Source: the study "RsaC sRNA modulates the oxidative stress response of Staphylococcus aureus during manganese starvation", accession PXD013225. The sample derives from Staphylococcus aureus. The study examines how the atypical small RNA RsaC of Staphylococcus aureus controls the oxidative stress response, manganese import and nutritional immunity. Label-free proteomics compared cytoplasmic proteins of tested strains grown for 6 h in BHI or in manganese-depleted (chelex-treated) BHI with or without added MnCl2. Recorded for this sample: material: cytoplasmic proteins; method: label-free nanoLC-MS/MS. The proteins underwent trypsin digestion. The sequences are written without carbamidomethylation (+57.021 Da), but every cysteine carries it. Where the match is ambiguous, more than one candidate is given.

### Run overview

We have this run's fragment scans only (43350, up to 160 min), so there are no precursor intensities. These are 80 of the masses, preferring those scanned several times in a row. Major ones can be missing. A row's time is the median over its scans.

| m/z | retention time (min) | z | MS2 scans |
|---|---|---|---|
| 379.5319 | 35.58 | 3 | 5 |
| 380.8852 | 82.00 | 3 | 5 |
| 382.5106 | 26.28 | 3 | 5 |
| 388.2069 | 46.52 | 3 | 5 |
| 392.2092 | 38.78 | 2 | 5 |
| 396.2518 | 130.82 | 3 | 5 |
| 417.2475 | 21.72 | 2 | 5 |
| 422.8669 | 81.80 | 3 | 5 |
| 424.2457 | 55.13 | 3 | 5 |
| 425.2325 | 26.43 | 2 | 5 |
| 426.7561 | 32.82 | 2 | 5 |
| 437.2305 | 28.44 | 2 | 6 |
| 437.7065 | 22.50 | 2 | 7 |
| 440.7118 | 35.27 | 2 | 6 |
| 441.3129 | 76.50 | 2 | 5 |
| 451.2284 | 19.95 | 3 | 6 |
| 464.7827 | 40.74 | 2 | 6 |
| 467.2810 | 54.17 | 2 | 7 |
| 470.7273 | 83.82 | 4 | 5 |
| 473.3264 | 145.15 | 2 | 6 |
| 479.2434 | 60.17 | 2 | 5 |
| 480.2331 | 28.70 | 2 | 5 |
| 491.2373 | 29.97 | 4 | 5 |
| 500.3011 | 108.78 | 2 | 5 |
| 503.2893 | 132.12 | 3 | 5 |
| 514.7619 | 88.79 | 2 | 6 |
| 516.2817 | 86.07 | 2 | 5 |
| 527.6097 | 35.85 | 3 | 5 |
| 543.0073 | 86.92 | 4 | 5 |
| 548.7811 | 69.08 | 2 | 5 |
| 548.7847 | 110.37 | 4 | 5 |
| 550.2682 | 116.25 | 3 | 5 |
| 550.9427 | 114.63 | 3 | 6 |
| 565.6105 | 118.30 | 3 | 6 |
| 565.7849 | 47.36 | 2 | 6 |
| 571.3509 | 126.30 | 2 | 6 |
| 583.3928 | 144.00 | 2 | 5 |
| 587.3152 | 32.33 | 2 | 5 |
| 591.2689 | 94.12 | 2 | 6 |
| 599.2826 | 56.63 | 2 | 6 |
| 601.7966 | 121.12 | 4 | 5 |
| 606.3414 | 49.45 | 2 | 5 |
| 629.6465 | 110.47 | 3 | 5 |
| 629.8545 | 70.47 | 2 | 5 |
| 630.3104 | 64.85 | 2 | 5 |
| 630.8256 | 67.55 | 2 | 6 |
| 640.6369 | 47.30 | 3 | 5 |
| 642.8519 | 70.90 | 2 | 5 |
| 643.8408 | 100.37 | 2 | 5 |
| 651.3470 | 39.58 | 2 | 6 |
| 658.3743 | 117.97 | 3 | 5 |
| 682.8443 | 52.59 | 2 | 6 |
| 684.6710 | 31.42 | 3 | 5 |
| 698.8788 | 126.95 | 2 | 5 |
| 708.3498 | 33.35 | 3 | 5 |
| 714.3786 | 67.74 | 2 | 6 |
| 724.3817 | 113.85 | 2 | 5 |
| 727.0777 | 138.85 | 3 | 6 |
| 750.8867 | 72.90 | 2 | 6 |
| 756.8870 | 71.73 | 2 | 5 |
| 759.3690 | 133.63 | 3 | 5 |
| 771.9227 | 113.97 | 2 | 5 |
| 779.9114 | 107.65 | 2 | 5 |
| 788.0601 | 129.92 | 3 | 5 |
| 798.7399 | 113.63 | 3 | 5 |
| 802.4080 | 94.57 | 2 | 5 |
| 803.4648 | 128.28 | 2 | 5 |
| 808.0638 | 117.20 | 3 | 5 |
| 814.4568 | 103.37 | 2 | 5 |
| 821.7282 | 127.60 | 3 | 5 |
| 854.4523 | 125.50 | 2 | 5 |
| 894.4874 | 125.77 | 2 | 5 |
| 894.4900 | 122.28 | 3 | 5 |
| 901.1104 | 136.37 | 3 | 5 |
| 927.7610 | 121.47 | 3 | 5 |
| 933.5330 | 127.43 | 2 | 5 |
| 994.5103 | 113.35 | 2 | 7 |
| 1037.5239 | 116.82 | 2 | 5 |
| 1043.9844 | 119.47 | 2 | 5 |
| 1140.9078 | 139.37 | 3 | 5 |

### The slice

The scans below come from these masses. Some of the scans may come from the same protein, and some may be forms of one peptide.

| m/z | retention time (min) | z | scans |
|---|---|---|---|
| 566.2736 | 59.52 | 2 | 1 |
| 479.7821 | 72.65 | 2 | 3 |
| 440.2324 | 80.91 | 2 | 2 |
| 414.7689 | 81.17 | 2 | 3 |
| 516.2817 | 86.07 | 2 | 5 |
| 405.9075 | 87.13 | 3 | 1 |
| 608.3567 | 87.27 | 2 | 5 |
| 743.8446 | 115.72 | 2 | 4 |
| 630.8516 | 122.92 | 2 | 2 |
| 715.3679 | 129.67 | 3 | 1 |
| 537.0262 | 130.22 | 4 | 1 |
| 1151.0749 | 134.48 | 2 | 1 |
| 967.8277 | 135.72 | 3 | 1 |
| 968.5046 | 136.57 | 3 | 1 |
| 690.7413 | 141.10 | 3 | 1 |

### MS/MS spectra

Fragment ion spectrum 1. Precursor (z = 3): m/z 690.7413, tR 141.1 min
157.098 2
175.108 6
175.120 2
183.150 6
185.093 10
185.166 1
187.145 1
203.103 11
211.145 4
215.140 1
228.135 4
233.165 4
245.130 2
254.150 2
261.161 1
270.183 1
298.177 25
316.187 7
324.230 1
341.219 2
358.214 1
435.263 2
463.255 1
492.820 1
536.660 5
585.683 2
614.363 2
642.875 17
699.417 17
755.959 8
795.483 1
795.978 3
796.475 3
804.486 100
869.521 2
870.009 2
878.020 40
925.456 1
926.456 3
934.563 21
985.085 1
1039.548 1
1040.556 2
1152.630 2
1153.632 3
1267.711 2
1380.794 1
Labelled peaks: 175.120 = y1, 492.820 = y9²⁺, 614.363 = y12²⁺, 642.875 = y13²⁺, 699.417 = y14²⁺, 755.959 = y15²⁺, 804.486 = y16²⁺, 878.020 = y17²⁺, 585.683 = y17³⁺, 934.563 = y18²⁺, 985.085 = y19²⁺, 203.103 = b2, 316.187 = b3, 463.255 = b4, 1267.711 = y13-NH3, 1380.794 = y14-NH3, 795.483 = y16-H2O²⁺, 795.978 = y16-NH3²⁺, 185.093 = b2-H2O, 298.177 = b3-H2O, 175.108 = a2, 435.263 = a4, 183.150 = int(PI-CO), 187.145 = int(TI-CO), 211.145 = int(PI), 215.140 = int(TI), 228.135 = int(LGG), 233.165 = int(IF-CO), 245.130 = int(FP), 261.161 = int(IF), 270.183 = int(VLG), 324.230 = int(PIL), 341.219 = int(ILGG), 358.214 = int(IFP), 796.475 = y16-NH3²⁺ isotope
Likeliest peptide: TTIFPILGGGERLGTLVLGR
Chance of being right: 0.99
Source protein: Global transcriptional regulator CodY (codY, P63843)

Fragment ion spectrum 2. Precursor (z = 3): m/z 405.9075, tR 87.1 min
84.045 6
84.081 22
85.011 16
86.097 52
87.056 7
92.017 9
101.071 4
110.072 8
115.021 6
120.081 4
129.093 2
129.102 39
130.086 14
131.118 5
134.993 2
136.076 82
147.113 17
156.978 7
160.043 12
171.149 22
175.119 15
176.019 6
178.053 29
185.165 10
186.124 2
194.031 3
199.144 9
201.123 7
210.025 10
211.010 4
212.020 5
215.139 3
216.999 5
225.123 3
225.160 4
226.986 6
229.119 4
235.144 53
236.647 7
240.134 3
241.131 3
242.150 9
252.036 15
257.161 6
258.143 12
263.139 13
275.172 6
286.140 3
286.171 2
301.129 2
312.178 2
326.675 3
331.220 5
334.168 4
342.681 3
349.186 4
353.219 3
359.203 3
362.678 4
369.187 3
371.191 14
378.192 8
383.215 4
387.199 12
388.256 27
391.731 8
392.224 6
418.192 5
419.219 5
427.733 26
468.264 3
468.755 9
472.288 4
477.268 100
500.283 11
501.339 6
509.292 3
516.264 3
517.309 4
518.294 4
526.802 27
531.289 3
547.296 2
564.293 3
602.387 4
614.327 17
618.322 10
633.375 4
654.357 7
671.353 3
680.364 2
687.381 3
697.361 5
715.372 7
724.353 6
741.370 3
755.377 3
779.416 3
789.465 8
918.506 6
Labelled peaks: 147.113 = y1, 275.172 = y2, 388.256 = y3, 501.339 = y4, 602.387 = y5, 387.199 = b3, 500.283 = b4, 614.327 = b5, 715.372 = b6, 129.102 = y1-H2O, 130.086 = y1-NH3, 257.161 = y2-H2O, 258.143 = y2-NH3, 241.131 = b2-NH3, 369.187 = b3-H2O, 697.361 = b6-H2O, 349.186 = b6-H2O²⁺, 359.203 = a3, 472.288 = a4, 687.381 = a6, 84.045 = immonium E-H2O, 84.081 = immonium K-NH3, 86.097 = immonium L/I, 87.056 = immonium N, 101.071 = immonium Q
Likeliest peptide: TRELNTLLQK
Chance of being right: 0.99
Source protein: Global transcriptional regulator CodY (codY, P63843)

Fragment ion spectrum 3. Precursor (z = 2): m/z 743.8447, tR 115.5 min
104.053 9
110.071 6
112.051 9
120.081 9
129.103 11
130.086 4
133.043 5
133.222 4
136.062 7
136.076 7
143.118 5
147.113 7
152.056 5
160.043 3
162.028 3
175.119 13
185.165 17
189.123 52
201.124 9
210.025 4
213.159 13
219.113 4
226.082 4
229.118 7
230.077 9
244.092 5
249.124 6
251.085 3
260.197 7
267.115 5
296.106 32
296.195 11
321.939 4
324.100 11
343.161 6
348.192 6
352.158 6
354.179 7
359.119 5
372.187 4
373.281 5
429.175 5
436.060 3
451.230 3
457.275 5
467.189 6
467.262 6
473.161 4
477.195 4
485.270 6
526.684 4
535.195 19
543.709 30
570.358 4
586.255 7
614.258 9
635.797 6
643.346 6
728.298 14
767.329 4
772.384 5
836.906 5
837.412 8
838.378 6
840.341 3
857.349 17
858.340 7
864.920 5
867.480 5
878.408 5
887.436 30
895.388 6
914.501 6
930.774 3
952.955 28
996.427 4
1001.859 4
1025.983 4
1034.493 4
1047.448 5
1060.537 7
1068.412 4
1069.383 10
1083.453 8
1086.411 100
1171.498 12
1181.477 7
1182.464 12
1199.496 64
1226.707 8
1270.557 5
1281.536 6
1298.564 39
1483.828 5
Labelled peaks: 189.123 = y2, 352.158 = b3, 467.189 = b4, 614.258 = b5, 728.298 = b6, 857.349 = b7, 429.175 = b7²⁺, 1086.411 = b9, 543.709 = b9²⁺, 1199.496 = b10, 1298.564 = b11, 477.195 = b8-H2O²⁺, 1068.412 = b9-H2O, 1069.383 = b9-NH3, 535.195 = b9-NH3²⁺, 1181.477 = b10-H2O, 1182.464 = b10-NH3, 1281.536 = b11-NH3, 1171.498 = a10, 185.165 = int(LV-CO), 201.124 = int(DL-CO), 213.159 = int(LV), 226.082 = int(NE-H2O), 229.118 = int(DL), 230.077 = int(ND), 244.092 = int(NE), 343.161 = int(NDL), 359.119 = int(END), 473.161 = int(NEND), 110.071 = immonium H, 120.081 = immonium F
Likeliest peptide: VHDDFNENDLVLG
Chance of being right: 0.99
Source protein: Global transcriptional regulator CodY (codY, P63843)

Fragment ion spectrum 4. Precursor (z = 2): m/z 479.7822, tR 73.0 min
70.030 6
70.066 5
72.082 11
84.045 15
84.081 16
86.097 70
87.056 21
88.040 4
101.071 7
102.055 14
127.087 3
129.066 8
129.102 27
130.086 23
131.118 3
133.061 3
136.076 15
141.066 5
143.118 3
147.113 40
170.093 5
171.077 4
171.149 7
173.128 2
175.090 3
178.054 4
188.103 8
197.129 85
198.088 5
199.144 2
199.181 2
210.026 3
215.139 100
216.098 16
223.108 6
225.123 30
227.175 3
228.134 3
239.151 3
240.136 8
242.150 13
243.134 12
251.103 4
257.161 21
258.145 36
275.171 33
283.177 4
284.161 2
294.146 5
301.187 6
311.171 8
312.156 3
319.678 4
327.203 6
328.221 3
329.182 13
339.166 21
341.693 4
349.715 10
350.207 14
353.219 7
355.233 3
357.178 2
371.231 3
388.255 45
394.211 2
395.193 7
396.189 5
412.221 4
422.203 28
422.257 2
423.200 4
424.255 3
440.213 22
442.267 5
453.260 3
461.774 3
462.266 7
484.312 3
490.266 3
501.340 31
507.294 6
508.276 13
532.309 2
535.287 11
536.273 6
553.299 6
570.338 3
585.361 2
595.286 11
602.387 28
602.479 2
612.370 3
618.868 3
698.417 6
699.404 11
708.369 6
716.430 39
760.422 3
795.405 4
Relative to scan 2, this peptide measures about 257.15 Da lighter. Recurring here: that scan's y1, y2, y3, y4 and y5. Shifted by that mass: that scan's b4 to 243.134 (b2 here), b5 to 357.178 (b3 here).
Labelled peaks: 147.113 = y1, 275.171 = y2, 388.255 = y3, 501.340 = y4, 602.387 = y5, 716.430 = y6, 243.134 = b2, 357.178 = b3, 129.102 = y1-H2O, 130.086 = y1-NH3, 257.161 = y2-H2O, 258.145 = y2-NH3, 371.231 = y3-NH3, 484.312 = y4-NH3, 585.361 = y5-NH3, 698.417 = y6-H2O, 699.404 = y6-NH3, 349.715 = y6-H2O²⁺, 350.207 = y6-NH3²⁺, 225.123 = b2-H2O, 339.166 = b3-H2O, 440.213 = b4-H2O, 553.299 = b5-H2O, 102.055 = a1, 215.139 = a2, 329.182 = a3, 188.103 = int(NT-CO), 198.088 = int(NT-H2O), 199.181 = int(LL-CO), 216.098 = int(NT), 227.175 = int(LL), 228.134 = int(LN), 242.150 = int(LQ), 328.221 = int(TLL), 355.233 = int(LLQ), 442.267 = int(LNTL), 84.045 = immonium E-H2O, 84.081 = immonium K-NH3, 86.097 = immonium L/I, 87.056 = immonium N, 101.071 = immonium Q
Likeliest peptide: ELNTLLQK
Chance of being right: 0.99
Source protein: Global transcriptional regulator CodY (codY, P63843)

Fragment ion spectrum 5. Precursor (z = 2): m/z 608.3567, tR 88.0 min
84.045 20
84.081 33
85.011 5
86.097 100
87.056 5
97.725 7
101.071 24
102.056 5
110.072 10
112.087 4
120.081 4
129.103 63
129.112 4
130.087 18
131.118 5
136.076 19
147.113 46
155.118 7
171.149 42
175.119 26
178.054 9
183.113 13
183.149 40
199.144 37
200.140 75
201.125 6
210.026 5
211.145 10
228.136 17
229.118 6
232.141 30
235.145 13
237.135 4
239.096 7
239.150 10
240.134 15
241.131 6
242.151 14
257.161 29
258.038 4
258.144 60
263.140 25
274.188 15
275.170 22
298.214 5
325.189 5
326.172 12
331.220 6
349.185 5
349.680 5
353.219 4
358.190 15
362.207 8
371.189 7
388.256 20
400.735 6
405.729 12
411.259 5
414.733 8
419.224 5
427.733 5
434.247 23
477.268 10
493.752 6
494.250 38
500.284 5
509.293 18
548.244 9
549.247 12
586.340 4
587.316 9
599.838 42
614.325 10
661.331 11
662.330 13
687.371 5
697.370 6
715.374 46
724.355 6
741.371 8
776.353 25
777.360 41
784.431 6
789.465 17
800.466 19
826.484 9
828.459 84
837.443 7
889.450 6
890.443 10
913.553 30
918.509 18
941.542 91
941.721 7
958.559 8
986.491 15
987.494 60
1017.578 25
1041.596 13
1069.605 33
The same neutral mass as scan 2, at another charge. The peaks in common include scan 2's b4, b5, b6, y1, y2 and y3.
Labelled peaks: 147.113 = y1, 275.170 = y2, 388.256 = y3, 958.559 = y8, 500.284 = b4, 614.325 = b5, 715.374 = b6, 358.190 = b6²⁺, 828.459 = b7, 414.733 = b7²⁺, 941.542 = b8, 1069.605 = b9, 129.103 = y1-H2O, 130.087 = y1-NH3, 257.161 = y2-H2O, 258.144 = y2-NH3, 241.131 = b2-NH3, 697.370 = b6-H2O, 349.185 = b6-H2O²⁺, 349.680 = b6-NH3²⁺, 405.729 = b7-H2O²⁺, 800.466 = a7, 913.553 = a8, 599.838 = precursor-NH3²⁺, 84.045 = immonium E-H2O, 84.081 = immonium K-NH3, 86.097 = immonium L/I, 87.056 = immonium N, 101.071 = immonium Q, 102.056 = immonium E, 112.087 = immonium R-NH3, 129.112 = immonium R
Likeliest peptide: TRELNTLLQK
Chance of being right: 0.99
Source protein: Global transcriptional regulator CodY (codY, P63843)

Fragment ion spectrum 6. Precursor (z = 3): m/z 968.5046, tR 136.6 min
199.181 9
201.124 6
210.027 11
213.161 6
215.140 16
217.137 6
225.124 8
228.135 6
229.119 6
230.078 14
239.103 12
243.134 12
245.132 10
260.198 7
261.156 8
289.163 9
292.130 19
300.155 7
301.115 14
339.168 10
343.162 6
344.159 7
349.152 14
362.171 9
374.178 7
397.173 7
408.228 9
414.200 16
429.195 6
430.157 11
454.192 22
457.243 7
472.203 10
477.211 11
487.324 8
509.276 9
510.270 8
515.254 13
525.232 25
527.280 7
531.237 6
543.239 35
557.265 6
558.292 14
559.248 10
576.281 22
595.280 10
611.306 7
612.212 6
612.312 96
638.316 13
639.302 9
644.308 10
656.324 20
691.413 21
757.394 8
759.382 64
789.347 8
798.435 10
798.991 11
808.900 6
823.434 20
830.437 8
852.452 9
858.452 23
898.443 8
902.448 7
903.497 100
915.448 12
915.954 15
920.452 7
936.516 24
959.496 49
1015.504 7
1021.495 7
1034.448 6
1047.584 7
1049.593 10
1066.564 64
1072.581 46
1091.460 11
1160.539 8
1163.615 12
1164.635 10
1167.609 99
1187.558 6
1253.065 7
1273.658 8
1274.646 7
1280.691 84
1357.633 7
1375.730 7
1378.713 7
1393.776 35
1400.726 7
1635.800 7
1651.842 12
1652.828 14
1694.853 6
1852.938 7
Labelled peaks: 289.163 = y2, 515.254 = y4, 612.312 = y5, 759.382 = y6, 858.452 = y7, 1072.581 = y9, 1400.726 = y12, 757.394 = y13²⁺, 245.132 = b2, 374.178 = b3, 830.437 = b7, 959.496 = b8, 1160.539 = b10, 1273.658 = b11, 808.900 = b14²⁺, 915.448 = b16²⁺, 595.280 = y5-NH3, 217.137 = a2, 343.162 = int(NID), 915.954 = b16²⁺ isotope
Likeliest peptide: LMEVKQTESNIDIDNVLTVFPPENR via the M+2 peak
Chance of being right: 0.90
Source protein: Global transcriptional regulator CodY (codY, P63843)

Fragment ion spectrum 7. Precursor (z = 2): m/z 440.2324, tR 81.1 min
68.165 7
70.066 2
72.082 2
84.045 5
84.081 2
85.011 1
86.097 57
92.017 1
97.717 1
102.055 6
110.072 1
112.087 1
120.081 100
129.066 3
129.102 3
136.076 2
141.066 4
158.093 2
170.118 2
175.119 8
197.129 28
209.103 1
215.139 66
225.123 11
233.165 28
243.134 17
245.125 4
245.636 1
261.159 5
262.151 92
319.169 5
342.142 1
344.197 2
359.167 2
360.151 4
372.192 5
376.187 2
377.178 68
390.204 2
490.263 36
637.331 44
Labelled peaks: 175.119 = y1, 262.151 = y2, 377.178 = y3, 490.263 = y4, 245.636 = y4²⁺, 637.331 = y5, 319.169 = y5²⁺, 243.134 = b2, 390.204 = b3, 158.093 = y1-NH3, 245.125 = y2-NH3, 359.167 = y3-H2O, 360.151 = y3-NH3, 225.123 = b2-H2O, 372.192 = b3-H2O, 102.055 = a1, 215.139 = a2, 233.165 = int(LF-CO), 261.159 = int(LF), 376.187 = int(FID), 84.045 = immonium E-H2O, 86.097 = immonium L/I, 112.087 = immonium R-NH3, 120.081 = immonium F
Likeliest peptide: ELFIDSR
Chance of being right: 0.99
Source protein: Global transcriptional regulator CodY (codY, P63843)

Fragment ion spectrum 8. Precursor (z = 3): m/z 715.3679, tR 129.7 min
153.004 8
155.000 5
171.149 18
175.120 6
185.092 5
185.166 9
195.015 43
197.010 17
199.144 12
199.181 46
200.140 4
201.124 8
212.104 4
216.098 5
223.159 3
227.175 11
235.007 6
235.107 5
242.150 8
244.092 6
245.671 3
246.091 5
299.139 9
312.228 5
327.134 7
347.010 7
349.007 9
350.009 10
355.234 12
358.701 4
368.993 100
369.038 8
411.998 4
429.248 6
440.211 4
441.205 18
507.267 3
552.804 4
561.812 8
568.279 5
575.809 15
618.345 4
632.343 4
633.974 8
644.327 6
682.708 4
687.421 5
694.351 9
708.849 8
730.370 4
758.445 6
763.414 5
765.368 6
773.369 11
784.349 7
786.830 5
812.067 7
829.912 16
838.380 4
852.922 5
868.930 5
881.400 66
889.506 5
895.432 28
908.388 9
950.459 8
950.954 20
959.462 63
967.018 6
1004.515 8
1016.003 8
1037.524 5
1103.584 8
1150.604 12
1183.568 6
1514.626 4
Labelled peaks: 175.120 = y1, 568.279 = y4, 784.349 = y6, 881.400 = y7, 441.205 = y7²⁺, 644.327 = y10²⁺, 708.849 = y11²⁺, 773.369 = y12²⁺, 829.912 = y13²⁺, 895.432 = y14²⁺, 959.462 = y15²⁺, 1016.003 = y16²⁺, 227.175 = b2, 355.234 = b3, 1150.604 = b9, 575.809 = b9²⁺, 632.343 = b10²⁺, 950.459 = y15-H2O²⁺, 950.954 = y15-NH3²⁺, 199.181 = a2, 185.092 = int(PS), 242.150 = int(IQ)
Likeliest peptide: IIQMLEERHIPSEYTER
Chance of being right: 0.99
Source protein: Global transcriptional regulator CodY (codY, P63843)

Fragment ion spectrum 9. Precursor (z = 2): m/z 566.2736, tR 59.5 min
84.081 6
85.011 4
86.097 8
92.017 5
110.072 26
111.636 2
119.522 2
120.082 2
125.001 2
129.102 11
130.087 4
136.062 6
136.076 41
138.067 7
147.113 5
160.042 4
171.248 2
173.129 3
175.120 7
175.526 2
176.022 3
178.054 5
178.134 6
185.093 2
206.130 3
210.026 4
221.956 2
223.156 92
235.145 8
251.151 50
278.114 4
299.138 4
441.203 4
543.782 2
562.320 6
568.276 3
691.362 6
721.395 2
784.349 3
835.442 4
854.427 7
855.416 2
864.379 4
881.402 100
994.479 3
Compared with scan 8, this peptide measures about 1012.55 Da lighter. Recurring here: scan 8's y1, y4, y6, y7 and y7²⁺.
Labelled peaks: 175.120 = y1, 568.276 = y4, 784.349 = y6, 881.402 = y7, 441.203 = y7²⁺, 994.479 = y8, 251.151 = b2, 864.379 = y7-NH3, 223.156 = a2, 185.093 = int(PS), 86.097 = immonium L/I, 110.072 = immonium H, 136.076 = immonium Y
Likeliest peptide: HIPSEYTER
Chance of being right: 0.99
Source protein: Global transcriptional regulator CodY (codY, P63843)

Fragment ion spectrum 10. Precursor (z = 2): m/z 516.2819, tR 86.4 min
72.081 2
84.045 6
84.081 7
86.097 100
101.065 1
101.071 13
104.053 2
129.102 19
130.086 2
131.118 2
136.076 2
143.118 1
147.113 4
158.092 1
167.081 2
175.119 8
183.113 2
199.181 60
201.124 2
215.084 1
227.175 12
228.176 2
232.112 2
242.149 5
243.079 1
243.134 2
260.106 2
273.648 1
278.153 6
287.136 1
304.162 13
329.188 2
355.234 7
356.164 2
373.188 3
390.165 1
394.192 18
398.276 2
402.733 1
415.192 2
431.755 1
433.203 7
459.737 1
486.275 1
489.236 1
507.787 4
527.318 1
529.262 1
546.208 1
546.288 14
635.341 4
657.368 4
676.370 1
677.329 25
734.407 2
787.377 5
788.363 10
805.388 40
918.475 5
Against scan 8, the neutral mass is about 1112.53 Da lighter. Recurring here: that scan's b2, b3 and y1. Shifted by that mass, divided by the ion's charge: that scan's y13²⁺ to 273.648 (y4²⁺ here), y16²⁺ to 459.737 (y7²⁺ here).
Labelled peaks: 175.119 = y1, 304.162 = y2, 433.203 = y3, 546.288 = y4, 273.648 = y4²⁺, 677.329 = y5, 805.388 = y6, 918.475 = y7, 459.737 = y7²⁺, 227.175 = b2, 355.234 = b3, 486.275 = b4, 158.092 = y1-NH3, 287.136 = y2-NH3, 415.192 = y3-H2O, 529.262 = y4-NH3, 787.377 = y6-H2O, 788.363 = y6-NH3, 394.192 = y6-H2O²⁺, 199.181 = a2, 232.112 = int(QM-CO), 242.149 = int(IQ), 243.134 = int(LE), 260.106 = int(QM), 373.188 = int(IQM), 84.045 = immonium E-H2O, 86.097 = immonium L/I, 101.071 = immonium Q, 104.053 = immonium M, 228.176 = b2 isotope
Likeliest peptide: IIQMLEER
Chance of being right: 0.99
Source protein: Global transcriptional regulator CodY (codY, P63843)

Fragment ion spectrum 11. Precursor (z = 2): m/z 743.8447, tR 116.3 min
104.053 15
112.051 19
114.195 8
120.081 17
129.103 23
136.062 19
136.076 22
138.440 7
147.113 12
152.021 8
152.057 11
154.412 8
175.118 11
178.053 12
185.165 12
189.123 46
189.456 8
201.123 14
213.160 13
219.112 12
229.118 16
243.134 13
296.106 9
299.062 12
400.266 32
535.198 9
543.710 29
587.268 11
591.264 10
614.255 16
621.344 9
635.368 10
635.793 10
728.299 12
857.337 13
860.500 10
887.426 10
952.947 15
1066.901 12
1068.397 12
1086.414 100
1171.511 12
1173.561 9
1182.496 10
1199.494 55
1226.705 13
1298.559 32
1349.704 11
Same precursor as scan 3. Recurring here: scan 3's b5, b6, b7, b9, b9²⁺, b10, b11 and y2.
Labelled peaks: 189.123 = y2, 614.255 = b5, 728.299 = b6, 857.337 = b7, 1086.414 = b9, 543.710 = b9²⁺, 1199.494 = b10, 1298.559 = b11, 1068.397 = b9-H2O, 535.198 = b9-NH3²⁺, 185.165 = int(LV-CO), 201.123 = int(DL-CO), 213.160 = int(LV), 229.118 = int(DL), 120.081 = immonium F
Likeliest peptide: VHDDFNENDLVLG
Chance of being right: 0.99
Source protein: Global transcriptional regulator CodY (codY, P63843)

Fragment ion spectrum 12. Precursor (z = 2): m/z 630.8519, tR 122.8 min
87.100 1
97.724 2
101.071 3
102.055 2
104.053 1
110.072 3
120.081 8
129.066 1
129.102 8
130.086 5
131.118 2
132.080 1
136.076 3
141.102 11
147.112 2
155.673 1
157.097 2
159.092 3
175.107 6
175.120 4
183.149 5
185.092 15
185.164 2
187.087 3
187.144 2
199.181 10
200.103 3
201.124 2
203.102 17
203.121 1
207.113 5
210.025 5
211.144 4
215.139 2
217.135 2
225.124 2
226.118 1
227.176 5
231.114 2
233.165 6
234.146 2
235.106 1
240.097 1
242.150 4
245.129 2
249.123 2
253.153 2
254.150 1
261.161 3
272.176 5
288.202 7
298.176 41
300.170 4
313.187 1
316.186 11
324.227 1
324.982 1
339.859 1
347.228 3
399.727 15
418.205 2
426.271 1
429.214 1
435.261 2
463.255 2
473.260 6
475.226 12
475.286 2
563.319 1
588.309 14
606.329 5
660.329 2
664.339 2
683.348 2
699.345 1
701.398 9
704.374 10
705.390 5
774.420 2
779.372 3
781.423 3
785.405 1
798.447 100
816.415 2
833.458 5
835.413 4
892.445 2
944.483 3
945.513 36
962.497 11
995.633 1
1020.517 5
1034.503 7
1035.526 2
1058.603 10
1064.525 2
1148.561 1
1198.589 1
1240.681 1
Compared with scan 1, this peptide measures about 809.51 Da lighter. The peaks in common include that scan's b2, b3, b4 and y1. Moved by the same mass, divided by the ion's charge: that scan's y16²⁺ to 399.727 (y8²⁺ here), y17²⁺ to 473.260 (y9²⁺ here).
Labelled peaks: 175.120 = y1, 418.205 = y4, 475.226 = y5, 588.309 = y6, 701.398 = y7, 798.447 = y8, 399.727 = y8²⁺, 945.513 = y9, 473.260 = y9²⁺, 1058.603 = y10, 203.102 = b2, 316.186 = b3, 463.255 = b4, 781.423 = y8-NH3, 185.092 = b2-H2O, 298.176 = b3-H2O, 175.107 = a2, 435.261 = a4, 183.149 = int(PI-CO), 187.144 = int(TI-CO), 199.181 = int(IL-CO), 211.144 = int(PI), 215.139 = int(TI), 217.135 = int(FP-CO), 227.176 = int(IL), 233.165 = int(IF-CO), 245.129 = int(FP), 261.161 = int(IF), 324.227 = int(PIL), 102.055 = immonium E, 120.081 = immonium F
Likeliest peptide: TTIFPILGGGER
Chance of being right: 0.99
Source protein: Global transcriptional regulator CodY (codY, P63843)

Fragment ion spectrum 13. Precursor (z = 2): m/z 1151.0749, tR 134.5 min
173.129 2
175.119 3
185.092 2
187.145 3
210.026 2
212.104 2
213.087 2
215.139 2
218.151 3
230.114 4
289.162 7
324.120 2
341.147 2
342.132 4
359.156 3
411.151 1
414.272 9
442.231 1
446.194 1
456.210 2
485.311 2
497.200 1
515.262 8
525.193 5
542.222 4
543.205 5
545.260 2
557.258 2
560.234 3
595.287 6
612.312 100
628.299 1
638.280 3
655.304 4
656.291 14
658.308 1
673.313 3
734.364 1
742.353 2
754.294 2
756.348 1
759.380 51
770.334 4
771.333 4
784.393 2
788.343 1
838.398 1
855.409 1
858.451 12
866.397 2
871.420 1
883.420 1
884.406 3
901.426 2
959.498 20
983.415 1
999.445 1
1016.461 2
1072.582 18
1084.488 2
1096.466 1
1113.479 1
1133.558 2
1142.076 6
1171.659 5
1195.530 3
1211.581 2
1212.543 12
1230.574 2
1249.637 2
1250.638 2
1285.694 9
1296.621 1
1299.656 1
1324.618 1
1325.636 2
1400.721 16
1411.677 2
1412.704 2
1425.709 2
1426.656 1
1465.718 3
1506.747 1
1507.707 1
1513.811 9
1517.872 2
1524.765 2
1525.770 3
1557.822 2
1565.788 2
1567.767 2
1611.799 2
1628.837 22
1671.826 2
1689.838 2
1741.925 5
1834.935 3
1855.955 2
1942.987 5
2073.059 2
Labelled peaks: 175.119 = y1, 289.162 = y2, 515.262 = y4, 612.312 = y5, 759.380 = y6, 858.451 = y7, 959.498 = y8, 1072.582 = y9, 1171.659 = y10, 1285.694 = y11, 1400.721 = y12, 1513.811 = y13, 1628.837 = y14, 1741.925 = y15, 1855.955 = y16, 1942.987 = y17, 230.114 = b2, 359.156 = b3, 446.194 = b4, 560.234 = b5, 673.313 = b6, 788.343 = b7, 901.426 = b8, 1016.461 = b9, 1689.838 = b15, 595.287 = y5-NH3, 742.353 = y6-NH3, 1611.799 = y14-NH3, 212.104 = b2-H2O, 213.087 = b2-NH3, 341.147 = b3-H2O, 342.132 = b3-NH3, 542.222 = b5-H2O, 543.205 = b5-NH3, 655.304 = b6-H2O, 656.291 = b6-NH3, 770.334 = b7-H2O, 883.420 = b8-H2O, 884.406 = b8-NH3, 1113.479 = b10-NH3, 1212.543 = b11-NH3, 1325.636 = b12-NH3, 1425.709 = b13-H2O, 1426.656 = b13-NH3, 1524.765 = b14-H2O, 1671.826 = b15-H2O, 1142.076 = precursor-H2O²⁺, 187.145 = int(LT-CO), 215.139 = int(LT), 442.231 = int(IDNV), 1525.770 = b14-H2O isotope
Likeliest peptide: QTESNIDIDNVLTVFPPENR
Chance of being right: 0.99
Source protein: Global transcriptional regulator CodY (codY, P63843)

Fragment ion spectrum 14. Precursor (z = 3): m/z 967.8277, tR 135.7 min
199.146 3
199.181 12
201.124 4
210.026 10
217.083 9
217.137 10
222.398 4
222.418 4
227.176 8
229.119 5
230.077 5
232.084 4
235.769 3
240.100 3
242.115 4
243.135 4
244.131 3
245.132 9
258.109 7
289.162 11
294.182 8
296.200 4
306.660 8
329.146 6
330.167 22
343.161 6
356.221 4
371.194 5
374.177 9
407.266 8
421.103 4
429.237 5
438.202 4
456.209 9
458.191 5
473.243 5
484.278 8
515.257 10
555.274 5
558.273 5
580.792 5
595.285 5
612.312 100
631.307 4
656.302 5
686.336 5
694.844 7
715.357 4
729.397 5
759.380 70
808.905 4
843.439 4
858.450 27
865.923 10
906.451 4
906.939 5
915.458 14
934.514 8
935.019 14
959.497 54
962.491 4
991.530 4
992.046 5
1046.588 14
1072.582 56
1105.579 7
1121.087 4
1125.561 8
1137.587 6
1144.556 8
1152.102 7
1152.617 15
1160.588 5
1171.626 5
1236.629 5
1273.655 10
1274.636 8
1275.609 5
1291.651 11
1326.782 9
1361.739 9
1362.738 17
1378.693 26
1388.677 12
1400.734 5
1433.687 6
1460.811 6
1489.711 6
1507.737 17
Compared with scan 13, the neutral mass is about 600.33 Da heavier. The peaks in common include scan 13's y2, y4, y5, y6, y7, y9 and y12. Shifted by that mass: that scan's b3 to 959.497 (b8 here), b6 to 1273.655 (b11 here), b7 to 1388.677 (b12 here).
Labelled peaks: 289.162 = y2, 515.257 = y4, 612.312 = y5, 306.660 = y5²⁺, 759.380 = y6, 858.450 = y7, 1072.582 = y9, 1171.626 = y10, 1400.734 = y12, 843.439 = y22³⁺, 245.132 = b2, 374.177 = b3, 473.243 = b4, 729.397 = b6, 959.497 = b8, 580.792 = b10²⁺, 1273.655 = b11, 1388.677 = b12, 694.844 = b12²⁺, 808.905 = b14²⁺, 865.923 = b15²⁺, 915.458 = b16²⁺, 595.285 = y5-NH3, 371.194 = y6-H2O²⁺, 686.336 = b12-NH3²⁺, 906.451 = b16-H2O²⁺, 906.939 = b16-NH3²⁺, 217.137 = a2, 201.124 = int(TV), 217.083 = int(ES), 229.119 = int(EV), 230.077 = int(DN), 329.146 = int(DNV), 343.161 = int(NID), 438.202 = int(PPEN), 458.191 = int(DIDN)
Likeliest peptide: LMEVKQTESNIDIDNVLTVFPPENR
Chance of being right: 0.99
Source protein: Global transcriptional regulator CodY (codY, P63843)

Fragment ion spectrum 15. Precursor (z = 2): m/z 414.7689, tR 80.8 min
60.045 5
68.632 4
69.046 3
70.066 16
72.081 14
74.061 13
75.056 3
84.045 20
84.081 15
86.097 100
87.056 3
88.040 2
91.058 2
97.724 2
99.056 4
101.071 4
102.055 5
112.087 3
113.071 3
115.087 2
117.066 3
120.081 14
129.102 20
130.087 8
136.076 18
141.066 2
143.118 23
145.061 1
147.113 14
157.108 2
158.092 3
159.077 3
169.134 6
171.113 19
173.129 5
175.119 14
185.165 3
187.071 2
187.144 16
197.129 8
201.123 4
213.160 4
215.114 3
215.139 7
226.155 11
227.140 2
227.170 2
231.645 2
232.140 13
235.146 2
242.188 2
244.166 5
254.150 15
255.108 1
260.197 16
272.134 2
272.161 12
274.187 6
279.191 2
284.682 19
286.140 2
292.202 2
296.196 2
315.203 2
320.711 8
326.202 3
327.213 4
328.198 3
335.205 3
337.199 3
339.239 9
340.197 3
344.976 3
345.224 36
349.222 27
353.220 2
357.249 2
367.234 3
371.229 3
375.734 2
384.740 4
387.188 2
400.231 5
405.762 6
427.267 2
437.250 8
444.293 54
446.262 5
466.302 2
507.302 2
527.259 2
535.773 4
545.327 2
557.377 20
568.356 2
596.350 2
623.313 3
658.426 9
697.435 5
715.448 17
Labelled peaks: 175.119 = y1, 232.140 = y2, 345.224 = y3, 444.293 = y4, 557.377 = y5, 279.191 = y5²⁺, 658.426 = y6, 715.448 = y7, 171.113 = b2, 272.161 = b3, 157.108 = y1-H2O, 158.092 = y1-NH3, 215.114 = y2-NH3, 327.213 = y3-H2O, 328.198 = y3-NH3, 427.267 = y4-NH3, 320.711 = y6-H2O²⁺, 697.435 = y7-H2O, 349.222 = y7-H2O²⁺, 254.150 = b3-H2O, 367.234 = b4-H2O, 466.302 = b5-H2O, 143.118 = a2, 244.166 = a3, 405.762 = precursor-H2O²⁺, 141.066 = int(GT-H2O), 159.077 = int(GT), 185.165 = int(LV-CO), 187.144 = int(TL-CO), 197.129 = int(TL-H2O), 213.160 = int(LV), 215.139 = int(TL), 371.229 = int(GTLV), 72.081 = immonium V, 74.061 = immonium T, 86.097 = immonium L/I, 112.087 = immonium R-NH3
Likeliest peptide: LGTLVLGR
Chance of being right: 0.99
Source protein: Global transcriptional regulator CodY (codY, P63843)

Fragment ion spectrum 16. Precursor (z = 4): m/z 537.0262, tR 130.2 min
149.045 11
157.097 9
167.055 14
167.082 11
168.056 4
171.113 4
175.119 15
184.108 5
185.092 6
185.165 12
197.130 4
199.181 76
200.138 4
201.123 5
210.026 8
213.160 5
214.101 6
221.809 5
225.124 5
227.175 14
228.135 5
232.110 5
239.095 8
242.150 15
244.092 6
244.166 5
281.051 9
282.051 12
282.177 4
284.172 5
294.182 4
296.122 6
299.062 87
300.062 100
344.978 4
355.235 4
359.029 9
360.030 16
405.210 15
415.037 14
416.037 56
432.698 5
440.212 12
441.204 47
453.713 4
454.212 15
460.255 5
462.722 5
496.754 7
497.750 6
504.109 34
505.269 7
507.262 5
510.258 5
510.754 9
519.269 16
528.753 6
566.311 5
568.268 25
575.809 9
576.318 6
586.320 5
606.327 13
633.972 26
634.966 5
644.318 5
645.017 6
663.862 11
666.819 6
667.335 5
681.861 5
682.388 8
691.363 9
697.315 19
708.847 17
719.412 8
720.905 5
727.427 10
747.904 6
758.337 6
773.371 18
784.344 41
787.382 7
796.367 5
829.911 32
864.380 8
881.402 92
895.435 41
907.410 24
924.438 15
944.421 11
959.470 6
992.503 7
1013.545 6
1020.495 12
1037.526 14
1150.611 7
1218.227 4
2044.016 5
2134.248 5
Labelled peaks: 175.119 = y1, 405.210 = y3, 568.268 = y4, 697.315 = y5, 784.344 = y6, 881.402 = y7, 441.204 = y7²⁺, 497.750 = y8²⁺, 644.318 = y10²⁺, 708.847 = y11²⁺, 773.371 = y12²⁺, 829.911 = y13²⁺, 895.435 = y14²⁺, 959.470 = y15²⁺, 227.175 = b2, 355.235 = b3, 1013.545 = b8, 1150.611 = b9, 575.809 = b9²⁺, 864.380 = y7-NH3, 199.181 = a2
Likeliest peptide: IIQMLEERHIPSEYTER via the M+1 peak
Chance of being right: 0.99
Source protein: Global transcriptional regulator CodY (codY, P63843)

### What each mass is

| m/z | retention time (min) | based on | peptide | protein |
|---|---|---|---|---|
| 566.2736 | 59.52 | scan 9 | HIPSEYTER | codY |
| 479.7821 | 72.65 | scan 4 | ELNTLLQK | codY |
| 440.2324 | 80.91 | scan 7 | ELFIDSR | codY |
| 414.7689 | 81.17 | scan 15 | LGTLVLGR | codY |
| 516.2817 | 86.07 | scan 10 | IIQMLEER | codY |
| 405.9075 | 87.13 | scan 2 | TRELNTLLQK | codY |
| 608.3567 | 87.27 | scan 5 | TRELNTLLQK | codY |
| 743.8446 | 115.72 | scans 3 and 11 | VHDDFNENDLVLG | codY |
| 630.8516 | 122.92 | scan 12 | TTIFPILGGGER | codY |
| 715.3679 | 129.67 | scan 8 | IIQMLEERHIPSEYTER | codY |
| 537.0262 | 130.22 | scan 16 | IIQMLEERHIPSEYTER via the M+1 peak | codY |
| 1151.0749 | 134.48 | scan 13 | QTESNIDIDNVLTVFPPENR | codY |
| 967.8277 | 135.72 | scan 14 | LMEVKQTESNIDIDNVLTVFPPENR | codY |
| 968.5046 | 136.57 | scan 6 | LMEVKQTESNIDIDNVLTVFPPENR via the M+2 peak | codY |
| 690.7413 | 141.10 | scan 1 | TTIFPILGGGERLGTLVLGR | codY |

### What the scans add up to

- Scans 1, 2, 3, 4, 5, 6, 7, 8, 9, 10, 11, 12, 13, 14, 15 and 16: 12 peptides of Global transcriptional regulator CodY (codY, P63843). These scans cover residues 7-16 and 62-143 of its 257 residues.